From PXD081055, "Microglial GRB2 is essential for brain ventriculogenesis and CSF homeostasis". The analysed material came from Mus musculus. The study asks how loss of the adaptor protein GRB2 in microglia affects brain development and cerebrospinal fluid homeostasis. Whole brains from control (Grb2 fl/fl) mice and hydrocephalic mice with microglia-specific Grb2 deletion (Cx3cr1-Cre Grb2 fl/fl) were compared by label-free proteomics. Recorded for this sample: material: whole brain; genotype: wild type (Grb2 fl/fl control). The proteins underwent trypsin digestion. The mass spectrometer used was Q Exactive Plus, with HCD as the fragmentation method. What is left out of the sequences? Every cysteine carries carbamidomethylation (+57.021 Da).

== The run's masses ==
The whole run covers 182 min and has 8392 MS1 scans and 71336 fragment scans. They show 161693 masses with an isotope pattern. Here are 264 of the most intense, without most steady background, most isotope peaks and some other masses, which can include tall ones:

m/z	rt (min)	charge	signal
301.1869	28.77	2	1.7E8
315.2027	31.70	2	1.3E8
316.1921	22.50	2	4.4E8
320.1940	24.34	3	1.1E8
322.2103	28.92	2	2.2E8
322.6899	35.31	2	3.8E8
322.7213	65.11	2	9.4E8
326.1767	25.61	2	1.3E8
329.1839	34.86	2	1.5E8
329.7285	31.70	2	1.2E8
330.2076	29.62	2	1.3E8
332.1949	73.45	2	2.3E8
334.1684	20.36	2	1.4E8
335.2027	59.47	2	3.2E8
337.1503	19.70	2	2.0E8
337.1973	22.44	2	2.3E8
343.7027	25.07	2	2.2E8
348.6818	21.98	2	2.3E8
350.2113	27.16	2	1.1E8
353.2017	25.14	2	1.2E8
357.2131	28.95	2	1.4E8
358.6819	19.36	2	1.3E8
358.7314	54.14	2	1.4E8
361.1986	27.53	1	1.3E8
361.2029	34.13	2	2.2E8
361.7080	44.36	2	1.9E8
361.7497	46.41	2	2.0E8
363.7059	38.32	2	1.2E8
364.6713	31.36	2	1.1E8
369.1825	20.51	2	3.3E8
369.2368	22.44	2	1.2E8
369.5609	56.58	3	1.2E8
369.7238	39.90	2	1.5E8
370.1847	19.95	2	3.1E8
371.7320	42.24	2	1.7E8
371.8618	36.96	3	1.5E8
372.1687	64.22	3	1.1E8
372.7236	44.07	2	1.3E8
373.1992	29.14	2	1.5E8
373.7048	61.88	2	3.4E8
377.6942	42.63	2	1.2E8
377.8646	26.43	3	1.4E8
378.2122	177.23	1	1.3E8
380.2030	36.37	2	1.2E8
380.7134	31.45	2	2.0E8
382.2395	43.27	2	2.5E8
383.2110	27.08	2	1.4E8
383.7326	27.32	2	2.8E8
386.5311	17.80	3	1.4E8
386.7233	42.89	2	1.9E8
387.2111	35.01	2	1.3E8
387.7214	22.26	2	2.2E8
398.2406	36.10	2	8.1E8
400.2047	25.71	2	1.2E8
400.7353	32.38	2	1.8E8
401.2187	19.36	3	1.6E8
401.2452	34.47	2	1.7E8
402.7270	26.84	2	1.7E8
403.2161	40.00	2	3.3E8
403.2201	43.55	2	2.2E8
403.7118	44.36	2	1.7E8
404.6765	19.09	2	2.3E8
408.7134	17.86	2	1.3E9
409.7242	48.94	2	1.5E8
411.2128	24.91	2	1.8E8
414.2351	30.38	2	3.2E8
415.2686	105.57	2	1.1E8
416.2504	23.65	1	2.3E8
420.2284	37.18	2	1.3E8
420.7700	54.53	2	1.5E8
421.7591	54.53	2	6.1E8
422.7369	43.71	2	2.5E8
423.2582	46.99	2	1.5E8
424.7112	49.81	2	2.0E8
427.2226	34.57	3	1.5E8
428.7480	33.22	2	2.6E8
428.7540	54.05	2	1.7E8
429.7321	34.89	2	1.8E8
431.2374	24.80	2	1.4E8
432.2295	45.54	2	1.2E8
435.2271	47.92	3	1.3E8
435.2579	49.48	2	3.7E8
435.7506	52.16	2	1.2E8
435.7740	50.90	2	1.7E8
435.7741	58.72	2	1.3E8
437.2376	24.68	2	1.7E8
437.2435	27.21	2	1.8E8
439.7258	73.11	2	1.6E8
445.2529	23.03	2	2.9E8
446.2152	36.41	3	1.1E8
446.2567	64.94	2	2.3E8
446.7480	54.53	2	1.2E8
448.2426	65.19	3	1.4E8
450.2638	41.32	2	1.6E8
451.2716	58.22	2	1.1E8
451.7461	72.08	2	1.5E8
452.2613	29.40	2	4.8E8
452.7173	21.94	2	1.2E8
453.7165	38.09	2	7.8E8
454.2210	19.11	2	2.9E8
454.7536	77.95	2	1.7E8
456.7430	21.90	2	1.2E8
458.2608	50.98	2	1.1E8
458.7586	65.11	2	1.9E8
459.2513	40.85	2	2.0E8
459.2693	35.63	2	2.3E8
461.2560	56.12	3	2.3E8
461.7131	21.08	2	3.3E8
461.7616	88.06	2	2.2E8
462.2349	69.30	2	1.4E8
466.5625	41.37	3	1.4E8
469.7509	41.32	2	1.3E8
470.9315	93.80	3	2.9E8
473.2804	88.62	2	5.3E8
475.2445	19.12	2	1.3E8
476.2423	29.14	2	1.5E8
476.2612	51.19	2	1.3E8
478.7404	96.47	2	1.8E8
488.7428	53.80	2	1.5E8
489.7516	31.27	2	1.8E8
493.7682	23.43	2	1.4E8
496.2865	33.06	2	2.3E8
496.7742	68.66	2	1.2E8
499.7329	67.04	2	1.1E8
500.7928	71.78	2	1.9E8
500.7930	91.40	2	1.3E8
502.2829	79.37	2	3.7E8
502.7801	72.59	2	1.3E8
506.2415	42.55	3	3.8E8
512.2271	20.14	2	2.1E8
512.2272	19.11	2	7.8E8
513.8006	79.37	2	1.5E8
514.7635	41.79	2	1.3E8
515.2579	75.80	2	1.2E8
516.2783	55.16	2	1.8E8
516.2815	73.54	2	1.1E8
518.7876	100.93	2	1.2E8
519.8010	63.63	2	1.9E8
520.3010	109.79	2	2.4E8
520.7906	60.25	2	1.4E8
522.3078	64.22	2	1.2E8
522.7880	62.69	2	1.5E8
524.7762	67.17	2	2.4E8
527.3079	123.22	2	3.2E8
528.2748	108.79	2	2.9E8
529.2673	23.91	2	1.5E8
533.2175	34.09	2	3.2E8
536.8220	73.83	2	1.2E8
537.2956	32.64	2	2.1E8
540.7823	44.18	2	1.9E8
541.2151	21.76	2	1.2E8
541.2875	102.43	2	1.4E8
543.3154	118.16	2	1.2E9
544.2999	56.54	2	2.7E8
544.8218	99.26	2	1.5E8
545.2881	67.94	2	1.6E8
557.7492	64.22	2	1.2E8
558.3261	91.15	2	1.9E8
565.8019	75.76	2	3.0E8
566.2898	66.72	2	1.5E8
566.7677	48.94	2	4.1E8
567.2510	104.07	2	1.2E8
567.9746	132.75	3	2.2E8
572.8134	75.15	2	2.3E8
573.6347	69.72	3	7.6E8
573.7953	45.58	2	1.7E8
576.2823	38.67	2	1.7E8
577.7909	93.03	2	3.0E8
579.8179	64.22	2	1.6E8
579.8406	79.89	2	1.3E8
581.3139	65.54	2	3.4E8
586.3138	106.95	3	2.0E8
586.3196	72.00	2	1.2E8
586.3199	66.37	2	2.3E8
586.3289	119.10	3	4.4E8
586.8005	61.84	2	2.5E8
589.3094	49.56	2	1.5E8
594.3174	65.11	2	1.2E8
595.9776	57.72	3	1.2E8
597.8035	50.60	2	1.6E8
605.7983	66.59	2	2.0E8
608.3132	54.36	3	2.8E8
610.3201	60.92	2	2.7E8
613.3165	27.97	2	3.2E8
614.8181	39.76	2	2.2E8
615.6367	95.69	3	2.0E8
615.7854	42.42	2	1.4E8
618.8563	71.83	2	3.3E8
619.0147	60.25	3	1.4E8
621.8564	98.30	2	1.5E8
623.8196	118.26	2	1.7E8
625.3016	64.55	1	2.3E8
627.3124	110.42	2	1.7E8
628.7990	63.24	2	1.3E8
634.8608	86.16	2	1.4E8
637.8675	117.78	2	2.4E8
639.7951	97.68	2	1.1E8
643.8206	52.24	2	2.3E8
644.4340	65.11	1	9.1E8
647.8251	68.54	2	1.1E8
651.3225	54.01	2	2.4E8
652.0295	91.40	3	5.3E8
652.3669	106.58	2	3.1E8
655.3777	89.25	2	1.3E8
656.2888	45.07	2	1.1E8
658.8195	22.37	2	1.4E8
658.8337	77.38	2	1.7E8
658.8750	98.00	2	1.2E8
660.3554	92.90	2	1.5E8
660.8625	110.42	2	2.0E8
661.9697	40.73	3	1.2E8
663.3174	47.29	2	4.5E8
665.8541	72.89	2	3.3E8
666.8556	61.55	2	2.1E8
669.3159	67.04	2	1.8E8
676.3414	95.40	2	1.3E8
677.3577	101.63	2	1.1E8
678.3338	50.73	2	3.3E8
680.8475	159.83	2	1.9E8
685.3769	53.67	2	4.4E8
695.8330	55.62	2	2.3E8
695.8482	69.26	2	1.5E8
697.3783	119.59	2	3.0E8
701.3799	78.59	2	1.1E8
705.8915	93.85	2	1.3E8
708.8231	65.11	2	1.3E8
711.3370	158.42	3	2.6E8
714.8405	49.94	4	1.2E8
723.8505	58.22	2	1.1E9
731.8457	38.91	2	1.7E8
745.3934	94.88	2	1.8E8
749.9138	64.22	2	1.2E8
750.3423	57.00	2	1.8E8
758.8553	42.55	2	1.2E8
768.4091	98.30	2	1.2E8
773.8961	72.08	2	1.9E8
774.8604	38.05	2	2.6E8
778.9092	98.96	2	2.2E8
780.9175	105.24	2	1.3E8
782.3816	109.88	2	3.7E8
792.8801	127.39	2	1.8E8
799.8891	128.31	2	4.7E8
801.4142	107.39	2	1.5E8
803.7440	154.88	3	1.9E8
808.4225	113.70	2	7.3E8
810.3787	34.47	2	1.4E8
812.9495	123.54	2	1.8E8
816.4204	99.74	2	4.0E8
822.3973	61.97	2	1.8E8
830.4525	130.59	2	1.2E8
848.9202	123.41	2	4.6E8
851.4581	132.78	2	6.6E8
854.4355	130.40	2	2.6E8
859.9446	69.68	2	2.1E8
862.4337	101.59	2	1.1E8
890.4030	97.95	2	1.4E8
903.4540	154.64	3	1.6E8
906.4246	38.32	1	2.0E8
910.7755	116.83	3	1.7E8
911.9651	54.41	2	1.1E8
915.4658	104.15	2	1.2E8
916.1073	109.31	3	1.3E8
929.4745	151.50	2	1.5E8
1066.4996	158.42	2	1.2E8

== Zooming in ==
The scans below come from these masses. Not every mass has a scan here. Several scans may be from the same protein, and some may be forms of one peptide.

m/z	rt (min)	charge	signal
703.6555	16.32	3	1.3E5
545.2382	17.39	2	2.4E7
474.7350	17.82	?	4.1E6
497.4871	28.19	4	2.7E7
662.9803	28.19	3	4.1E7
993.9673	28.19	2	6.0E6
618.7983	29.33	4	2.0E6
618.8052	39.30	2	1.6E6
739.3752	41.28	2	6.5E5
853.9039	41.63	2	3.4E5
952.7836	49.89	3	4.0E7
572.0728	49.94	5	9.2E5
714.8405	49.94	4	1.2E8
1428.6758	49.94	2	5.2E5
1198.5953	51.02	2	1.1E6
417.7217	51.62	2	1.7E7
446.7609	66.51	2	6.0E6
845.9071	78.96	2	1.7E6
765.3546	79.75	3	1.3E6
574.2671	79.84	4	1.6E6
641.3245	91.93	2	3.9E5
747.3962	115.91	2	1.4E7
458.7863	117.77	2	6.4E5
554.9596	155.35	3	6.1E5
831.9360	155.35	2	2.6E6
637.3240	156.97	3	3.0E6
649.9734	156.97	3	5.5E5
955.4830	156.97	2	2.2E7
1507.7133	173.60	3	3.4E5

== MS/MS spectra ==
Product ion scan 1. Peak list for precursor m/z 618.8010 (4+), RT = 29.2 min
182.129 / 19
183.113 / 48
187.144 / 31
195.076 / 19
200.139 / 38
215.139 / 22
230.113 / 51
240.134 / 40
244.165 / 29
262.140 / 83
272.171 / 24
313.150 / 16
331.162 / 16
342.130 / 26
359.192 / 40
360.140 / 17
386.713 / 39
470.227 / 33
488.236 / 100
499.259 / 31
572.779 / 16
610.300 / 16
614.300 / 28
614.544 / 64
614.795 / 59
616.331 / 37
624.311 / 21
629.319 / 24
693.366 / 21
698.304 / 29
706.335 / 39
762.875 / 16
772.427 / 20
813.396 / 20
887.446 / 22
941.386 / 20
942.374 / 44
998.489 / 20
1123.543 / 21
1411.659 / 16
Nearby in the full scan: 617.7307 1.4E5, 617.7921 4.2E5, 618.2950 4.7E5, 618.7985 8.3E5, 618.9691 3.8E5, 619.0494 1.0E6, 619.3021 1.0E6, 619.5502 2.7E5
Fragment assignments:
262.140 → y2 +DK
488.236 → y4 +PE
616.331 → y5 +K
772.427 → y7 +GV
386.713 → y7 2+
887.446 → y8 +D
572.779 → y10 2+ +EQ
629.319 → y11 2+ +I
693.366 → y12 2+ +K
470.227 → y4-H2O
998.489 → y9-NH3
698.304 → b6-NH3
941.386 → b8-H2O
942.374 → b8-NH3
200.139 → a2
614.300 → parent-H2O 4+
614.544 → parent-NH3 4+
342.130 → int PED
614.795 → parent-NH3 4+ 13C
Leading candidate: QVEKN[+0.9840]DEDQKIEQDGVKPEDK
Conf.: 65%
Close rivals: Q[+0.9840]VEKNDEDQKIEQDGVKPEDK (prob. 10%); QVEKNDEDQKIEQDGVKPEDK as its M+1 isotope (prob. 10%); none of these (prob. 15%)

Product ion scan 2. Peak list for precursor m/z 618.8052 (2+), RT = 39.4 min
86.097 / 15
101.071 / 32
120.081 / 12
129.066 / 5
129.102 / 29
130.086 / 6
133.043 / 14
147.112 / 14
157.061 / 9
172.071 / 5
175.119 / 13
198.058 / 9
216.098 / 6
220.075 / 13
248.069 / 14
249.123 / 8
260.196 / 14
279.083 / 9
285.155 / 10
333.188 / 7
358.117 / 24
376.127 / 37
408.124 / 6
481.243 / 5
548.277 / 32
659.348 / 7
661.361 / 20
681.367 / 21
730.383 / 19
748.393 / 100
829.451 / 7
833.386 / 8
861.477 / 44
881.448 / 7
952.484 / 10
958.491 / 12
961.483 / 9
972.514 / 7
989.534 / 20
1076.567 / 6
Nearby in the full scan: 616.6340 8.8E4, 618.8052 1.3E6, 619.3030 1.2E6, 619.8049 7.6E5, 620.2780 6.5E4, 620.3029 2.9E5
Fragment assignments:
175.119 → y1 +R
333.188 → y3 +SA
548.277 → y5 +SQ
661.361 → y6 +L
748.393 → y7 +S
861.477 → y8 +I
989.534 → y9 +Q
1076.567 → y10 +S
248.069 → b2 +CS
376.127 → b3 +Q
730.383 → y7-H2O
972.514 → y9-NH3
358.117 → b3-H2O
133.043 → a1
220.075 → a2
216.098 → int SQ
86.097 → imm(L/I)
101.071 → imm(Q)
Leading candidate: CSQISLSQSAR
Conf.: 99%

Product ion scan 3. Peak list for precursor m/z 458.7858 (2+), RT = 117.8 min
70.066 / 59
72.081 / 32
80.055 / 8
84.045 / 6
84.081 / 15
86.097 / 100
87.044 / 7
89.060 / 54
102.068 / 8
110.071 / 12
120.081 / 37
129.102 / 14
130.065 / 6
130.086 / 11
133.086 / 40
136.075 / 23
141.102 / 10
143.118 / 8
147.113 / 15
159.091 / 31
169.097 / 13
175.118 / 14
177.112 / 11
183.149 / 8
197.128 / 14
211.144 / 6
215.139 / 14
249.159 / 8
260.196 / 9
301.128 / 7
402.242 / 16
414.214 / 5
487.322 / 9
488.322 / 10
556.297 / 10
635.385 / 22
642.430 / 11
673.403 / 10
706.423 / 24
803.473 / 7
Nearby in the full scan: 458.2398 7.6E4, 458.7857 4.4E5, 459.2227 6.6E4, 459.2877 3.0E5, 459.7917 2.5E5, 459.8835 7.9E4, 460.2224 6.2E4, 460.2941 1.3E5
Fragment assignments:
175.118 → y1 +R
488.322 → y4 +LSL
635.385 → y5 +F
706.423 → y6 +A
803.473 → y7 +P
402.242 → y7 2+
211.144 → b2 +LP
183.149 → a2
141.102 → int PA-CO
169.097 → int PA
70.066 → imm(P)
86.097 → imm(L/I)
120.081 → imm(F)
Leading candidate: LPAFLSLR
Conf.: 99%

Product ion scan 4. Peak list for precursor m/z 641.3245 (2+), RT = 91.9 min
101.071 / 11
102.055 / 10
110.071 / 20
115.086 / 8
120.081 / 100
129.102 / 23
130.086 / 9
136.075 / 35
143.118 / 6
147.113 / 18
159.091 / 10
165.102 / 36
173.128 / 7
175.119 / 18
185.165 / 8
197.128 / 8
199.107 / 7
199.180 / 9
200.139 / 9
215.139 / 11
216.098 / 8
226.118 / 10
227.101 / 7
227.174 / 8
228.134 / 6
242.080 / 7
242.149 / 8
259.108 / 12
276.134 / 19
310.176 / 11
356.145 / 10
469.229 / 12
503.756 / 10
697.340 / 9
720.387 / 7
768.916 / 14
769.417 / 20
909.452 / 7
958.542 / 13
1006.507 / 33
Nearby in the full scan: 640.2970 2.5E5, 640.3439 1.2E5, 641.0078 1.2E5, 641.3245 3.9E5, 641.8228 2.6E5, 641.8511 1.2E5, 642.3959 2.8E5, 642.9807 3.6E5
Fragment assignments:
147.113 → y1 +K
310.176 → y2 +Y
909.452 → y7
1006.507 → y8 +P
503.756 → y8 2+
276.134 → b2 +FQ
129.102 → y1-H2O
130.086 → y1-NH3
259.108 → b2-NH3
199.107 → int PE-CO
226.118 → int QP
227.101 → int PE
356.145 → int PEE
469.229 → int PEEL
697.340 → int PEELVE
101.071 → imm(Q)
102.055 → imm(E)
120.081 → imm(F)
136.075 → imm(Y)
Leading candidate: FQPEELVEYK
Conf.: 70%
Close rivals: none of these (prob. 30%)

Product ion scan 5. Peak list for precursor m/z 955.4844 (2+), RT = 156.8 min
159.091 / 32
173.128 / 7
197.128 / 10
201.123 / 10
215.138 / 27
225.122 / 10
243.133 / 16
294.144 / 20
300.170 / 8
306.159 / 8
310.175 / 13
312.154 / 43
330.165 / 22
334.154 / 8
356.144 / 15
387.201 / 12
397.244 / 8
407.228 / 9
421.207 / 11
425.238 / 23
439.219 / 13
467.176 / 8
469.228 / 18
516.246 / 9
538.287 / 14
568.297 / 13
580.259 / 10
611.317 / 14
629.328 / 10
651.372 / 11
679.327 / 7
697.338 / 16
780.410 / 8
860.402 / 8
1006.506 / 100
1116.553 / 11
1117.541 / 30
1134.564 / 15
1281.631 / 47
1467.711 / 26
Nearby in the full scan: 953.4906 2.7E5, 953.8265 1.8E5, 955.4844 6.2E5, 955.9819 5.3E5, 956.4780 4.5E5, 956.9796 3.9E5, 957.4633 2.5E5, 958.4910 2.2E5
Fragment assignments:
310.175 → y2 +YK
439.219 → y3 +E
538.287 → y4 +V
651.372 → y5 +L
780.410 → y6 +E
1006.506 → y8 +PE
1134.564 → y9 +Q
1281.631 → y10 +F
1467.711 → y11 +W
243.133 → b2 +EI
330.165 → b3 +S
629.328 → b5 +LW
421.207 → y3-H2O
1116.553 → y9-H2O
1117.541 → y9-NH3
225.122 → b2-H2O
312.154 → b3-H2O
425.238 → b4-H2O
611.317 → b5-H2O
215.138 → a2
173.128 → int IS-CO
201.123 → int IS
300.170 → int LW
306.159 → int WF-CO
334.154 → int WF
356.144 → int PEE
387.201 → int SLW
469.228 → int PEEL
568.297 → int PEELV
697.338 → int PEELVE
159.091 → imm(W)
Leading candidate: EISLWFQPEELVEYK
Conf.: 99%

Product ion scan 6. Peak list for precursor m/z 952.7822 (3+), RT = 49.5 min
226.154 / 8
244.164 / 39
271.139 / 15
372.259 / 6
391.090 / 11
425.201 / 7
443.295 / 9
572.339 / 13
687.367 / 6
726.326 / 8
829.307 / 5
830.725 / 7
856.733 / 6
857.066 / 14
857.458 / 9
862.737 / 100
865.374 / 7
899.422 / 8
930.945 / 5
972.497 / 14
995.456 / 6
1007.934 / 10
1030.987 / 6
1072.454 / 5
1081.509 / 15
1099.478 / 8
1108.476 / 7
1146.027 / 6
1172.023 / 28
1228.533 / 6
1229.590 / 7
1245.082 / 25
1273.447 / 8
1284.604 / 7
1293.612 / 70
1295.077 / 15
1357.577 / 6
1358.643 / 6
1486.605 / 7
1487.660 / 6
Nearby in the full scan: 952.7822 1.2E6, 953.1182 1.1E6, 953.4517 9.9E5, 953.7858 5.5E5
Fragment assignments:
244.164 → y2 +PK
372.259 → y3 +K
443.295 → y4 +A
572.339 → y5 +E
687.367 → y6 +D
857.458 → y8 +AV
972.497 → y9 +D
930.945 → y17 2+
995.456 → y18 2+ +E
1030.987 → y19 2+ +A
1081.509 → y20 2+ +T
1146.027 → y21 2+ +E
1245.082 → y23 2+ +PT
1293.612 → y24 2+ +P
862.737 → y24 3+
271.139 → b3 +AAQ
226.154 → y2-H2O
1284.604 → y24-H2O 2+
425.201 → int PPTE
Leading candidate: AAQPPTETAESSQAEEEKDAVDEAKPK
Conf.: 99%

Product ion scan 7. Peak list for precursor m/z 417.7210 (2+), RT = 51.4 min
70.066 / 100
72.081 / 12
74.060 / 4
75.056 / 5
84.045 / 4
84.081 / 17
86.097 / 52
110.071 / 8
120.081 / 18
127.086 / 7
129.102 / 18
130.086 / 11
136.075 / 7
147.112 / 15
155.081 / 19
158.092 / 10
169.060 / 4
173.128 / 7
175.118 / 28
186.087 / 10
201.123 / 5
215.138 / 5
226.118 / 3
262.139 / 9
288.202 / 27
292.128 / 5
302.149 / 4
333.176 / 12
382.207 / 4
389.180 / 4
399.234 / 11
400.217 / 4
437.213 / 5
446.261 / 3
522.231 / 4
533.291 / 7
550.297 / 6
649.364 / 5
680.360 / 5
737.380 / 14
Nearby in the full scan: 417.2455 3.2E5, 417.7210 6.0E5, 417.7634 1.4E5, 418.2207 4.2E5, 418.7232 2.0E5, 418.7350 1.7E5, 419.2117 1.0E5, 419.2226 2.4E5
Fragment assignments:
147.112 → y1 +K
262.139 → y2 +D
333.176 → y3 +A
446.261 → y4 +I
533.291 → y5 +S
680.360 → y6 +F
737.380 → y7 +G
155.081 → b2 +PG
302.149 → b3 +F
389.180 → b4 +S
129.102 → y1-H2O
130.086 → y1-NH3
127.086 → a2
173.128 → int SI-CO
201.123 → int SI
292.128 → int GFS
70.066 → imm(P)
84.081 → imm(K-NH3)
86.097 → imm(L/I)
120.081 → imm(F)
Leading candidate: PGFSIADK
Conf.: 90%
Close rivals: QM[+15.9949]ILEGK (prob. 5%)
The evidence is split between these peptides.

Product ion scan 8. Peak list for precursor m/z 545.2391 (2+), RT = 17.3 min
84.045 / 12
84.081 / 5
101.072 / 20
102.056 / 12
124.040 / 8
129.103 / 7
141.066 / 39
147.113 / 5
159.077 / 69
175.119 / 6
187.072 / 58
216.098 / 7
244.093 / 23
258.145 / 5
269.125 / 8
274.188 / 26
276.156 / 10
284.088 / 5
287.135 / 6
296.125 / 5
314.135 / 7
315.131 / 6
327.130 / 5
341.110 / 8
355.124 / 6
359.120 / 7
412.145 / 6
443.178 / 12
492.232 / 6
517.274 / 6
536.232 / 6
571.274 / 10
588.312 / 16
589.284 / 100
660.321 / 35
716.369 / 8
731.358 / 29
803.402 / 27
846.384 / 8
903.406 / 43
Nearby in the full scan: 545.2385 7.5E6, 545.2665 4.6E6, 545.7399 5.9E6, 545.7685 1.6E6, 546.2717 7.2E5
Fragment assignments:
147.113 → y1 +K
276.156 → y2 +E
492.232 → y4 +SE
589.284 → y5 +P
660.321 → y6 +A
731.358 → y7 +A
846.384 → y8 +D
903.406 → y9 +G
187.072 → b2 +GE
244.093 → b3 +G
359.120 → b4 +D
129.103 → y1-H2O
258.145 → y2-H2O
571.274 → y5-H2O
341.110 → b4-H2O
412.145 → b5-H2O
159.077 → a2
216.098 → a3
536.232 → parent-H2O 2+
296.125 → int PSE-H2O
314.135 → int PSE
315.131 → int GDAA
443.178 → int PSEE
84.045 → imm(E-H2O)
84.081 → imm(K-NH3)
102.056 → imm(E)
Leading candidate: GEGDAAPSEEK
Conf.: 99%

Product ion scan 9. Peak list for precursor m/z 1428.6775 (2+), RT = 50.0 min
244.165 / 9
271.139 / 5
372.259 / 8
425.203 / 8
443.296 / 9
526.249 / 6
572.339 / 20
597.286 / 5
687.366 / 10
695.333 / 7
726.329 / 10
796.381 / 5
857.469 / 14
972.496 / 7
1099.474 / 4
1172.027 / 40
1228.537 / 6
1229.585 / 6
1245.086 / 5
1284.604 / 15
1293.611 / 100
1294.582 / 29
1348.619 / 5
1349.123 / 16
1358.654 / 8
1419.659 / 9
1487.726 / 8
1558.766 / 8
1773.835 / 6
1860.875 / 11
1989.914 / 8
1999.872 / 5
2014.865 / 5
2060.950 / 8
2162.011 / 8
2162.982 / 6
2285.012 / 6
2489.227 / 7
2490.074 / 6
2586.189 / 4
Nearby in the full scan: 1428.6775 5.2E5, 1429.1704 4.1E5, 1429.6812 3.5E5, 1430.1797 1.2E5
The same neutral mass as scan 6, in a different charge state. Shared peaks include scan 6's y3, y4, y5, y6, y8, y9, y23 2+ and y24 2+.
Fragment assignments:
244.165 → y2 +PK
372.259 → y3 +K
443.296 → y4 +A
572.339 → y5 +E
687.366 → y6 +D
857.469 → y8 +AV
972.496 → y9 +D
1487.726 → y13
1558.766 → y14 +A
1773.835 → y16 +SQ
1860.875 → y17 +S
1989.914 → y18 +E
2060.950 → y19 +A
2162.011 → y20 +T
1245.086 → y23 2+ +PTE
2586.189 → y24 +P
1293.611 → y24 2+
271.139 → b3 +AAQ
695.333 → b7
796.381 → b8 +T
1999.872 → b19
2285.012 → b22 +AVD
1284.604 → y24-H2O 2+
1348.619 → y25-H2O 2+
1349.123 → y25-NH3 2+
1419.659 → parent-H2O 2+
425.203 → int PPTE
526.249 → int PPTET
597.286 → int PPTETA
Leading candidate: AAQPPTETAESSQAEEEKDAVDEAKPK
Conf.: 99%

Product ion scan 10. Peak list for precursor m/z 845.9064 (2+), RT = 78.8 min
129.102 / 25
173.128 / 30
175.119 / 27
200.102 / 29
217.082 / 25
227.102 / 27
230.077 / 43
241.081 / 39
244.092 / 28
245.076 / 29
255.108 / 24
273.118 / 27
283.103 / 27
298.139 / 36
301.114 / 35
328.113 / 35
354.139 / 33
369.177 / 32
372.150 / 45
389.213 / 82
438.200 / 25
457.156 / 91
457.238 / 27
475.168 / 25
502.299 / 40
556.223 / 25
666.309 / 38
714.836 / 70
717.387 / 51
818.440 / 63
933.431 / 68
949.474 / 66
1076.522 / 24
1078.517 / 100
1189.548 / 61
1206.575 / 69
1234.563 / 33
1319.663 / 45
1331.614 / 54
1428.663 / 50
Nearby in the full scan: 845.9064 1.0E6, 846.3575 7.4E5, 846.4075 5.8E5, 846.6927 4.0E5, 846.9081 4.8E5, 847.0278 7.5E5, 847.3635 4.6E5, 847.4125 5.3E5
Fragment assignments:
389.213 → y3 +NQK
502.299 → y4 +I
717.387 → y6 +SQ
818.440 → y7 +T
949.474 → y8 +M
1078.517 → y9 +E
1206.575 → y10 +Q
1319.663 → y11 +L
230.077 → b3 +GDG
301.114 → b4 +A
372.150 → b5 +A
129.102 → y1-H2O
1189.548 → y10-NH3
283.103 → b4-H2O
354.139 → b5-H2O
273.118 → a4
200.102 → int GAA
244.092 → int DGA
Leading candidate: GDGAALQEMTSQINQK
Conf.: 99%

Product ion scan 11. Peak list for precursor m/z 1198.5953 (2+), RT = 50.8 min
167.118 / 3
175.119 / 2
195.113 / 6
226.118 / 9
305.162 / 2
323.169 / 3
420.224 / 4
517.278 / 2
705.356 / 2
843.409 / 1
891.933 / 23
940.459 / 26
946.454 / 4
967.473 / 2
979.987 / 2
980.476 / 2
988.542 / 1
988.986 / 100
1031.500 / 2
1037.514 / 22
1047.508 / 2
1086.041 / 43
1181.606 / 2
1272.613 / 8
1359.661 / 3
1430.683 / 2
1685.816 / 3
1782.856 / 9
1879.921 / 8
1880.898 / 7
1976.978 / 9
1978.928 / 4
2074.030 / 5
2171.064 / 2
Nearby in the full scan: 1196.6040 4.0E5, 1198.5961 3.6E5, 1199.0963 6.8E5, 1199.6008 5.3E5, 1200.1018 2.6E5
Fragment assignments: nothing assigned
Leading candidate: no reliable match

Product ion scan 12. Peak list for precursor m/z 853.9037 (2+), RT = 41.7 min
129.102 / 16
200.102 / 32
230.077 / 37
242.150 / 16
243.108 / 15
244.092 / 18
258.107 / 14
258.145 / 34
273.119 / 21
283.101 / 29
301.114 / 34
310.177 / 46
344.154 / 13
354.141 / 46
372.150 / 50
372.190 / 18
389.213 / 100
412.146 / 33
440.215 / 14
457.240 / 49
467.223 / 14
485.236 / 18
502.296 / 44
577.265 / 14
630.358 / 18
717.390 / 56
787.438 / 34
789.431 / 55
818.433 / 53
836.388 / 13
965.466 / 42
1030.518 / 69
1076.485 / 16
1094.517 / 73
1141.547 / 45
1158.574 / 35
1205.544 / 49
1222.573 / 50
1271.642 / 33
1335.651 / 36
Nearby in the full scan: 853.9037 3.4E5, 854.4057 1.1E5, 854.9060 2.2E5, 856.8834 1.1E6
Against scan 10, the neutral mass is about 15.99 Da heavier. The peaks in common include that scan's b3, b4, b5, y3, y4, y6 and y7. Shifted by that mass: scan 10's y8 to 965.466, y9 to 1094.517, y10 to 1222.573, y11 to 1335.651.
Fragment assignments:
389.213 → y3 +NQK
502.296 → y4 +I
630.358 → y5 +Q
717.390 → y6 +S
818.433 → y7 +T
965.466 → y8 +M[+15.9949]
1094.517 → y9 +E
1222.573 → y10 +Q
1335.651 → y11 +L
230.077 → b3 +GDG
301.114 → b4 +A
372.150 → b5 +A
485.236 → b6 +L
129.102 → y1-H2O
258.145 → y2-NH3
372.190 → y3-NH3
1030.518 → y9-CH4SO
1076.485 → y9-H2O
1158.574 → y10-CH4SO
1205.544 → y10-NH3
283.101 → b4-H2O
354.141 → b5-H2O
467.223 → b6-H2O
273.119 → a4
344.154 → a5
457.240 → a6
200.102 → int GAA
242.150 → int LQ
243.108 → int NQ
244.092 → int DGA
258.107 → int QE
Leading candidate: GDGAALQEM[+15.9949]TSQINQK
Conf.: 99%

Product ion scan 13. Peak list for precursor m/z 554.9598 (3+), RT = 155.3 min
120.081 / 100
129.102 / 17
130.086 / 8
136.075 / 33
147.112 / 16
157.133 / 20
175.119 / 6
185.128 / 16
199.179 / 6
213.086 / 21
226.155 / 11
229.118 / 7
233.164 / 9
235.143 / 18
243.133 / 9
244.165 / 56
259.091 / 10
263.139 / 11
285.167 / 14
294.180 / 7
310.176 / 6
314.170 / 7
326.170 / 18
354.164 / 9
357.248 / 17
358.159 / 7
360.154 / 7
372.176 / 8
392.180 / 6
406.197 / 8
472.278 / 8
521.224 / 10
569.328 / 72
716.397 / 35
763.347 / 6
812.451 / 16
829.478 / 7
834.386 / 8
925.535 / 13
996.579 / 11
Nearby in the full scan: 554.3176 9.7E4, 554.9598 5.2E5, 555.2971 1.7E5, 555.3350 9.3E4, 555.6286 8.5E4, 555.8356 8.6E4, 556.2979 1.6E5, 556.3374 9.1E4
Fragment assignments:
147.112 → y1 +K
244.165 → y2 +P
357.248 → y3 +L
472.278 → y4 +D
569.328 → y5 +P
285.167 → y5 2+
716.397 → y6 +F
829.478 → y7 +L
263.139 → b2 +YV
392.180 → b3 +E
521.224 → b4 +E
763.347 → b6 +LE
834.386 → b7 +A
129.102 → y1-H2O
130.086 → y1-NH3
226.155 → y2-H2O
812.451 → y7-NH3
235.143 → a2
157.133 → int AL-CO
185.128 → int AL
213.086 → int PD
229.118 → int VE
243.133 → int EL
259.091 → int EE
314.170 → int LEA
326.170 → int PDL
354.164 → int EEL-H2O
358.159 → int VEE
360.154 → int FPD
372.176 → int EEL
120.081 → imm(F)
136.075 → imm(Y)
Leading candidate: YVEELEALFPDLPK
Conf.: 99%

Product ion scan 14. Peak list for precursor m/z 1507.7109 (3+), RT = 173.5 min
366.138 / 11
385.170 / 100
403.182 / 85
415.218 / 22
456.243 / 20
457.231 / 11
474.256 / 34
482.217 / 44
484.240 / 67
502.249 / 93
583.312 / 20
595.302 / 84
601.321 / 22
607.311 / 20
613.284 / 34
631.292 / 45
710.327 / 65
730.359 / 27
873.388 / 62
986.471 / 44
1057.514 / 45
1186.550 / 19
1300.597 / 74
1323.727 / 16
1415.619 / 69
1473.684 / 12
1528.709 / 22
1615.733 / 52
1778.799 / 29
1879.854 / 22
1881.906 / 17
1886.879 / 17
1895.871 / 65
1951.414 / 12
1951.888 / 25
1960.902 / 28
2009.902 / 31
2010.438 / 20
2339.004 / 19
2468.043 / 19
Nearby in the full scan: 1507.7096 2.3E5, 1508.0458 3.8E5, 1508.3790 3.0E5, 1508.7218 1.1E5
Fragment assignments:
482.217 → y3 +CFR
595.302 → y4 +I
710.327 → y5 +D
873.388 → y6 +Y
986.471 → y7 +L
1057.514 → y8 +A
1186.550 → y9 +E
1300.597 → y10 +N
1415.619 → y11 +D
1528.709 → y12 +I
1615.733 → y13 +S
1778.799 → y14 +Y
1879.854 → y15 +T
2339.004 → y19
2468.043 → y20 +E
1895.871 → y32 2+
403.182 → b4
502.249 → b5 +V
601.321 → b6 +V
730.359 → b7 +E
1886.879 → y32-H2O 2+
1951.888 → y33-NH3 2+
385.170 → b4-H2O
484.240 → b5-H2O
583.312 → b6-H2O
474.256 → a5
415.218 → int DTVV
456.243 → int LVEN
Leading candidate: VSDTVVEPYNATLSVHQLVENTDETYSIDNEALYDICFR as its M+1 isotope
Conf.: 85%
Close rivals: none of these (prob. 15%)

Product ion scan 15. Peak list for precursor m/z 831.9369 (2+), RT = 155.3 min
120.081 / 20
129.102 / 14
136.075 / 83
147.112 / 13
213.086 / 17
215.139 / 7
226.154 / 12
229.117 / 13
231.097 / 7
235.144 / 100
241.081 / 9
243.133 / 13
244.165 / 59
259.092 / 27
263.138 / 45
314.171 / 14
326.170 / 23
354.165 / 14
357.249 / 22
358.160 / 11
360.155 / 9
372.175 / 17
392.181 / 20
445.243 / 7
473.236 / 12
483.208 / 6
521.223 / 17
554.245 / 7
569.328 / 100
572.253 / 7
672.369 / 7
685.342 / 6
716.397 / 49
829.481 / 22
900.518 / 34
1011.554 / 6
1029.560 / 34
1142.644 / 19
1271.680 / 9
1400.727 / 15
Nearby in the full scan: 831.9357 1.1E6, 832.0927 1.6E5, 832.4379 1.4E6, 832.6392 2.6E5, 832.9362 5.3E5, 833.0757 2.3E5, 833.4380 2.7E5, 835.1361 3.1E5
Same neutral mass as scan 13, at another charge and at about the same time. The peaks in common include scan 13's b3, b4, y1, y2, y3, y5, y6 and y7.
Fragment assignments:
147.112 → y1 +K
244.165 → y2 +P
357.249 → y3 +L
569.328 → y5 +PD
716.397 → y6 +F
829.481 → y7 +L
900.518 → y8 +A
1029.560 → y9 +E
1142.644 → y10 +L
1271.680 → y11 +E
1400.727 → y12 +E
263.138 → b2 +YV
392.181 → b3 +E
521.223 → b4 +E
129.102 → y1-H2O
226.154 → y2-H2O
1011.554 → y9-H2O
235.144 → a2
213.086 → int PD
215.139 → int EL-CO
229.117 → int VE
231.097 → int EE-CO
241.081 → int EE-H2O
243.133 → int EL
259.092 → int EE
314.171 → int LEA
326.170 → int PDL
354.165 → int EEL-H2O
358.160 → int VEE
360.155 → int FPD
372.175 → int EEL
473.236 → int LFPD
120.081 → imm(F)
136.075 → imm(Y)
Leading candidate: YVEELEALFPDLPK
Conf.: 99%

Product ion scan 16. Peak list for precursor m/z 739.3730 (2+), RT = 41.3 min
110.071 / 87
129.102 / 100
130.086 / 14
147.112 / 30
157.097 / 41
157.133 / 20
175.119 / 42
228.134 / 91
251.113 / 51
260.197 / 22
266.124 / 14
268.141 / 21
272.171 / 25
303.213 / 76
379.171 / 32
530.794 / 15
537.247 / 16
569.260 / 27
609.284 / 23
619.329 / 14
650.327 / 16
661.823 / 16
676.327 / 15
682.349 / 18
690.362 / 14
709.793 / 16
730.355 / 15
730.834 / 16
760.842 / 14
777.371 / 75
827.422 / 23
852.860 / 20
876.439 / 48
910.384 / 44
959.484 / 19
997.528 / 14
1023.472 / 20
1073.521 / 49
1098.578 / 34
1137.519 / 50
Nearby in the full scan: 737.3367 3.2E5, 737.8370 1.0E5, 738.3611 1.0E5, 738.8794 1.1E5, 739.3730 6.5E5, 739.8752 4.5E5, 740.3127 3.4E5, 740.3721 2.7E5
Fragment assignments:
175.119 → y1 +R
303.213 → y2 +K
676.327 → y5 +EED
777.371 → y6 +T
876.439 → y7 +V
1023.472 → y8 +M[+15.9949]
1137.519 → y9 +N
569.260 → y9 2+
157.097 → b2 +GV
228.134 → b3 +A
1073.521 → y9-CH4SO
129.102 → a2
730.355 → parent-H2O 2+
Leading candidate: GVAINM[+15.9949]VTEEDKR
Conf.: 99%

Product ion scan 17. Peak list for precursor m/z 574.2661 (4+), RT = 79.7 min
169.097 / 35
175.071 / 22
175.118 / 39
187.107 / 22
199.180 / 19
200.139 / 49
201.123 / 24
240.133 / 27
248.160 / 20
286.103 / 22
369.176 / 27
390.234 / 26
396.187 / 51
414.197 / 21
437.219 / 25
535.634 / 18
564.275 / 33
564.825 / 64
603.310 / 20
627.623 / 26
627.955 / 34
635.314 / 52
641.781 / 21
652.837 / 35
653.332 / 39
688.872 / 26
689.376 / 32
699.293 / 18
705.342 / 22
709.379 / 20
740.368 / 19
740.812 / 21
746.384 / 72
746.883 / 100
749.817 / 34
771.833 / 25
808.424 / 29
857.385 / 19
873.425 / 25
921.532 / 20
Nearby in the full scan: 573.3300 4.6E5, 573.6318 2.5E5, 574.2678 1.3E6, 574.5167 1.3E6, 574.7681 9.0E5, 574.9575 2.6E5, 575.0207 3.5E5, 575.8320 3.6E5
Fragment assignments:
248.160 → y2 +TK
390.234 → y4 +AA
705.342 → y7 +AED
873.425 → y9 +PA
437.219 → y9 2+
771.833 → y16 2+
414.197 → b4
187.107 → y4-NH3 2+
396.187 → b4-H2O
564.275 → b6-H2O
635.314 → b7-H2O
240.133 → int PAA
369.176 → int PAAE
Leading candidate: QADVPAAVTDAAATTPAAEDAATK with a calcium ion in place of two protons (+37.947 Da) (unlocalised)
Conf.: 40%
Close rivals: none of these (prob. 60%)

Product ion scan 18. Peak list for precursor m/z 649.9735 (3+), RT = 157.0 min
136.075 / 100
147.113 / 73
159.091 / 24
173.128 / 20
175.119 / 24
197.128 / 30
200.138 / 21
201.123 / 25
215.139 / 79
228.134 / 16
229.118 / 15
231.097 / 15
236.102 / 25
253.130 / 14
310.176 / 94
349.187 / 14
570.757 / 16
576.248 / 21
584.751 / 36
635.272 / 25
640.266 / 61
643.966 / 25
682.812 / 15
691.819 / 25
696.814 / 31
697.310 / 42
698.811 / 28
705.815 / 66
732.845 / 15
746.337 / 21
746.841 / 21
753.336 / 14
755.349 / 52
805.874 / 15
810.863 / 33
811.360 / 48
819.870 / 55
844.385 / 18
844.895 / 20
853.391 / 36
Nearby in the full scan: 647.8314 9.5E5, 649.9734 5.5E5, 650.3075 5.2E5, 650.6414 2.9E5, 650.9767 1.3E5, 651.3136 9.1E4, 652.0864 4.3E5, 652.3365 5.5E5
Fragment assignments: nothing assigned
Leading candidate: no peptide assigned

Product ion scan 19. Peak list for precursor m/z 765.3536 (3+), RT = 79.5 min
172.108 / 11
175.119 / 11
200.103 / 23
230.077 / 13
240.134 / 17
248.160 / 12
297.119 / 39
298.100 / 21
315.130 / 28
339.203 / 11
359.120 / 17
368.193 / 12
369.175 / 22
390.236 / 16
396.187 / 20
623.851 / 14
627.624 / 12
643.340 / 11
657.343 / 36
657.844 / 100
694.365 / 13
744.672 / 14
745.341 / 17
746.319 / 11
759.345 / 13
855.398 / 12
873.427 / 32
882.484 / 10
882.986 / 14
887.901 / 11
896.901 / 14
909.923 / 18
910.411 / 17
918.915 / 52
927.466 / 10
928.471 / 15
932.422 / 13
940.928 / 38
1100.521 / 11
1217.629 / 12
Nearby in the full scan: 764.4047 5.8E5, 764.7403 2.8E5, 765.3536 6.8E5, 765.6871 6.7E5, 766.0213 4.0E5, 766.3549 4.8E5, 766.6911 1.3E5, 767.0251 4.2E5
Fragment assignments:
248.160 → y2 +TK
390.236 → y4 +AA
873.427 → y9
940.928 → y20 2+
200.103 → b2 +QA
315.130 → b3 +D
932.422 → y20-NH3 2+
297.119 → b3-H2O
298.100 → b3-NH3
396.187 → b4-H2O
172.108 → a2
759.345 → parent-H2O 3+
240.134 → int PAA
339.203 → int VPAA
369.175 → int PAAE
Leading candidate: QADVPAAVTDAAATTPAAEDAATK with a calcium ion in place of two protons (+37.947 Da) (unlocalised)
Conf.: 40%
Close rivals: none of these (prob. 60%)

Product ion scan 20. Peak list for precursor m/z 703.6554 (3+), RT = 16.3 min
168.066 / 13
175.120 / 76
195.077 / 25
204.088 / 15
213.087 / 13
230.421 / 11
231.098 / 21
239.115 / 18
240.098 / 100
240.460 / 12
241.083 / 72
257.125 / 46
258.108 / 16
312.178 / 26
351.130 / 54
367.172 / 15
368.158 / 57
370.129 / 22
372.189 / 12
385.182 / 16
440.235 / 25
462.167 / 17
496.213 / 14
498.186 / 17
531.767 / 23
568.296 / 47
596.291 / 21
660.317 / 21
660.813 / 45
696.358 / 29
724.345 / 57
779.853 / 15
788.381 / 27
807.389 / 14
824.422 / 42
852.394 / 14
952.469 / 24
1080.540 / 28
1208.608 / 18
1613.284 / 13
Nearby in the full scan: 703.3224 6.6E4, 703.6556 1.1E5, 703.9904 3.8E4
Fragment assignments:
175.120 → y1 +R
312.178 → y2 +H
440.235 → y3 +Q
568.296 → y4 +Q
696.358 → y5 +Q
824.422 → y6 +Q
952.469 → y7 +Q
1080.540 → y8 +Q
1208.608 → y9 +Q
807.389 → y6-NH3
596.291 → y9-NH3 2+
660.317 → y10-NH3 2+
724.345 → y11-NH3 2+
788.381 → y12-NH3 2+
852.394 → y13-NH3 2+
241.083 → b2-H2O
370.129 → b3-H2O
498.186 → b4-H2O
231.098 → a2
240.098 → int EQ-H2O
257.125 → int QQ
258.108 → int EQ
385.182 → int QQQ
660.813 → y10-NH3 2+ 13C
Leading candidate: EEEQQQQQQQQQQQHR as its M+1 isotope
Conf.: 98%

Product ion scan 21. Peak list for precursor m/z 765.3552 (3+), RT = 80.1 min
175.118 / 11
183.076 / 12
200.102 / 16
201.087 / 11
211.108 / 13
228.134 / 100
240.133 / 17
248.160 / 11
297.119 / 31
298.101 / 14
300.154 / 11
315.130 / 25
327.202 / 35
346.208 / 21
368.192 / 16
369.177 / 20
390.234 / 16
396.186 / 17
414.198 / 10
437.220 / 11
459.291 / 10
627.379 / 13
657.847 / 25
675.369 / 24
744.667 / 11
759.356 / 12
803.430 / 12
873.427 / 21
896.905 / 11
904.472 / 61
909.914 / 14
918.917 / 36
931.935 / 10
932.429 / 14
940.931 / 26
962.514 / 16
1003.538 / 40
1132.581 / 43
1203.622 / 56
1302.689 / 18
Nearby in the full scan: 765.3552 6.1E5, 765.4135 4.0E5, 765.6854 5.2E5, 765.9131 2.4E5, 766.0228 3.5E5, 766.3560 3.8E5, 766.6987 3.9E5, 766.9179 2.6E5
Fragment assignments:
248.160 → y2 +TK
390.234 → y4 +AA
873.427 → y9
437.220 → y9 2+
940.931 → y20 2+
200.102 → b2 +QA
315.130 → b3 +D
414.198 → b4 +V
183.076 → b2-NH3
297.119 → b3-H2O
298.101 → b3-NH3
396.186 → b4-H2O
759.356 → parent-H2O 3+
240.133 → int PAA
300.154 → int TTP
369.177 → int PAAE
Leading candidate: QADVPAAVTDAAATTPAAEDAATK, carrying a calcium ion in place of two protons (+37.947 Da) at an undetermined site
Conf.: 40%
Close rivals: none of these (prob. 60%)

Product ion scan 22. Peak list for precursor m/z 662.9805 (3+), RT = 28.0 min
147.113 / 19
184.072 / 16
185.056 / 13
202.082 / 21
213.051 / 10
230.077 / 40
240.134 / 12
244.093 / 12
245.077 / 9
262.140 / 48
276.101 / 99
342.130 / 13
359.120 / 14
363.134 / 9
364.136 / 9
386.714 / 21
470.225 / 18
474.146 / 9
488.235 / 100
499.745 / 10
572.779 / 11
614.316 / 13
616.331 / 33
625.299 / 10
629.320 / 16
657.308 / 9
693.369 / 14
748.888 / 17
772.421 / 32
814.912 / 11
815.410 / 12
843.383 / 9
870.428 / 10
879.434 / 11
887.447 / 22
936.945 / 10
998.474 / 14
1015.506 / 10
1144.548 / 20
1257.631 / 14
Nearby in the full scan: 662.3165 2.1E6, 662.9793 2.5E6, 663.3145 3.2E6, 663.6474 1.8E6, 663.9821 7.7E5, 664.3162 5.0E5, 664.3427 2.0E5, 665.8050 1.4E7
Fragment assignments:
147.113 → y1 +K
262.140 → y2 +D
488.235 → y4 +PE
616.331 → y5 +K
772.421 → y7 +GV
386.714 → y7 2+
887.447 → y8 +D
1015.506 → y9 +Q
1144.548 → y10 +E
572.779 → y10 2+
1257.631 → y11 +I
629.320 → y11 2+
693.369 → y12 2+ +K
814.912 → y14 2+ +DQ
879.434 → y15 2+ +E
936.945 → y16 2+ +D
230.077 → b2 +ND
359.120 → b3 +E
474.146 → b4 +D
843.383 → b7 +QKI
470.225 → y4-H2O
870.428 → y8-NH3
998.474 → y9-NH3
499.745 → y9-NH3 2+
748.888 → y13-NH3 2+
213.051 → b2-NH3
202.082 → a2
657.308 → parent-NH3 3+
244.093 → int DQ
245.077 → int DE
342.130 → int PED
815.410 → y14 2+ 13C
Leading candidate: NDEDQKIEQDGVKPEDK
Conf.: 99%

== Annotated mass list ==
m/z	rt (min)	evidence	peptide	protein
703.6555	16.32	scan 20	EEEQQQQQQQQQQQHR as its M+1 isotope	Lemd3
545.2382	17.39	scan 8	GEGDAAPSEEK	Gap43
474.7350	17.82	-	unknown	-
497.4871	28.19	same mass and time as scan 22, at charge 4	NDEDQKIEQDGVKPEDK	Gap43
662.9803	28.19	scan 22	NDEDQKIEQDGVKPEDK	Gap43
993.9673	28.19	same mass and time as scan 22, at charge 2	NDEDQKIEQDGVKPEDK	Gap43
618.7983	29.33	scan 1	QVEKN[+0.9840]DEDQKIEQDGVKPEDK (modification uncertain)	Gap43
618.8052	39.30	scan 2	CSQISLSQSAR	Prune1
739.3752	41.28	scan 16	GVAINM[+15.9949]VTEEDKR	Eif4a1
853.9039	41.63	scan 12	GDGAALQEM[+15.9949]TSQINQK	Tsr2
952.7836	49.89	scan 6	AAQPPTETAESSQAEEEKDAVDEAKPK	Gap43
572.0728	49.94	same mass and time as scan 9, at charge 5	AAQPPTETAESSQAEEEKDAVDEAKPK	Gap43
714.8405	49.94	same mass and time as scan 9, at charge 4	AAQPPTETAESSQAEEEKDAVDEAKPK	Gap43
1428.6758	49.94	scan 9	AAQPPTETAESSQAEEEKDAVDEAKPK	Gap43
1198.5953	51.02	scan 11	unknown	-
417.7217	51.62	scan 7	PGFSIADK	-
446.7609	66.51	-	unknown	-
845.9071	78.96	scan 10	GDGAALQEMTSQINQK	Tsr2
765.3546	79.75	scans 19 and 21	QADVPAAVTDAAATTPAAEDAATK plus a calcium ion in place of two protons (+37.947 Da), site not determined (only a guess)	Gap43, if the peptide is right
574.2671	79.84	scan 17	QADVPAAVTDAAATTPAAEDAATK and a calcium ion in place of two protons (+37.947 Da), position not fixed by the fragments (only a guess)	Gap43, if the peptide is right
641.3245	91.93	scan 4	FQPEELVEYK (uncertain)	Nme1, if the peptide is right
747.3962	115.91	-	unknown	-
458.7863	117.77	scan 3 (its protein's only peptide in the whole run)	LPAFLSLR	Ano8 (rests on one peptide)
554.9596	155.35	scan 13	YVEELEALFPDLPK	Prune1
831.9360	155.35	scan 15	YVEELEALFPDLPK	Prune1
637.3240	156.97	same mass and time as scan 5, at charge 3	EISLWFQPEELVEYK	Nme1
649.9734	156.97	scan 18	unknown	-
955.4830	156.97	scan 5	EISLWFQPEELVEYK	Nme1
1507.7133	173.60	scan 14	VSDTVVEPYNATLSVHQLVENTDETYSIDNEALYDICFR as its M+1 isotope	Tubb2a

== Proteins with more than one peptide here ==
- Scans 1, 6, 8, 9 and 22: 4 peptides of Neuromodulin (Gap43, P06837). These scans cover residues 10-30, 115-125 and 182-208 of its 227 residues. Scans 17, 19 and 21 may belong here too.
- Scans 2, 13 and 15: 2 peptides of Exopolyphosphatase PRUNE1 (Prune1, Q8BIW1). These scans cover residues 197-210 and 438-448 of its 454 residues.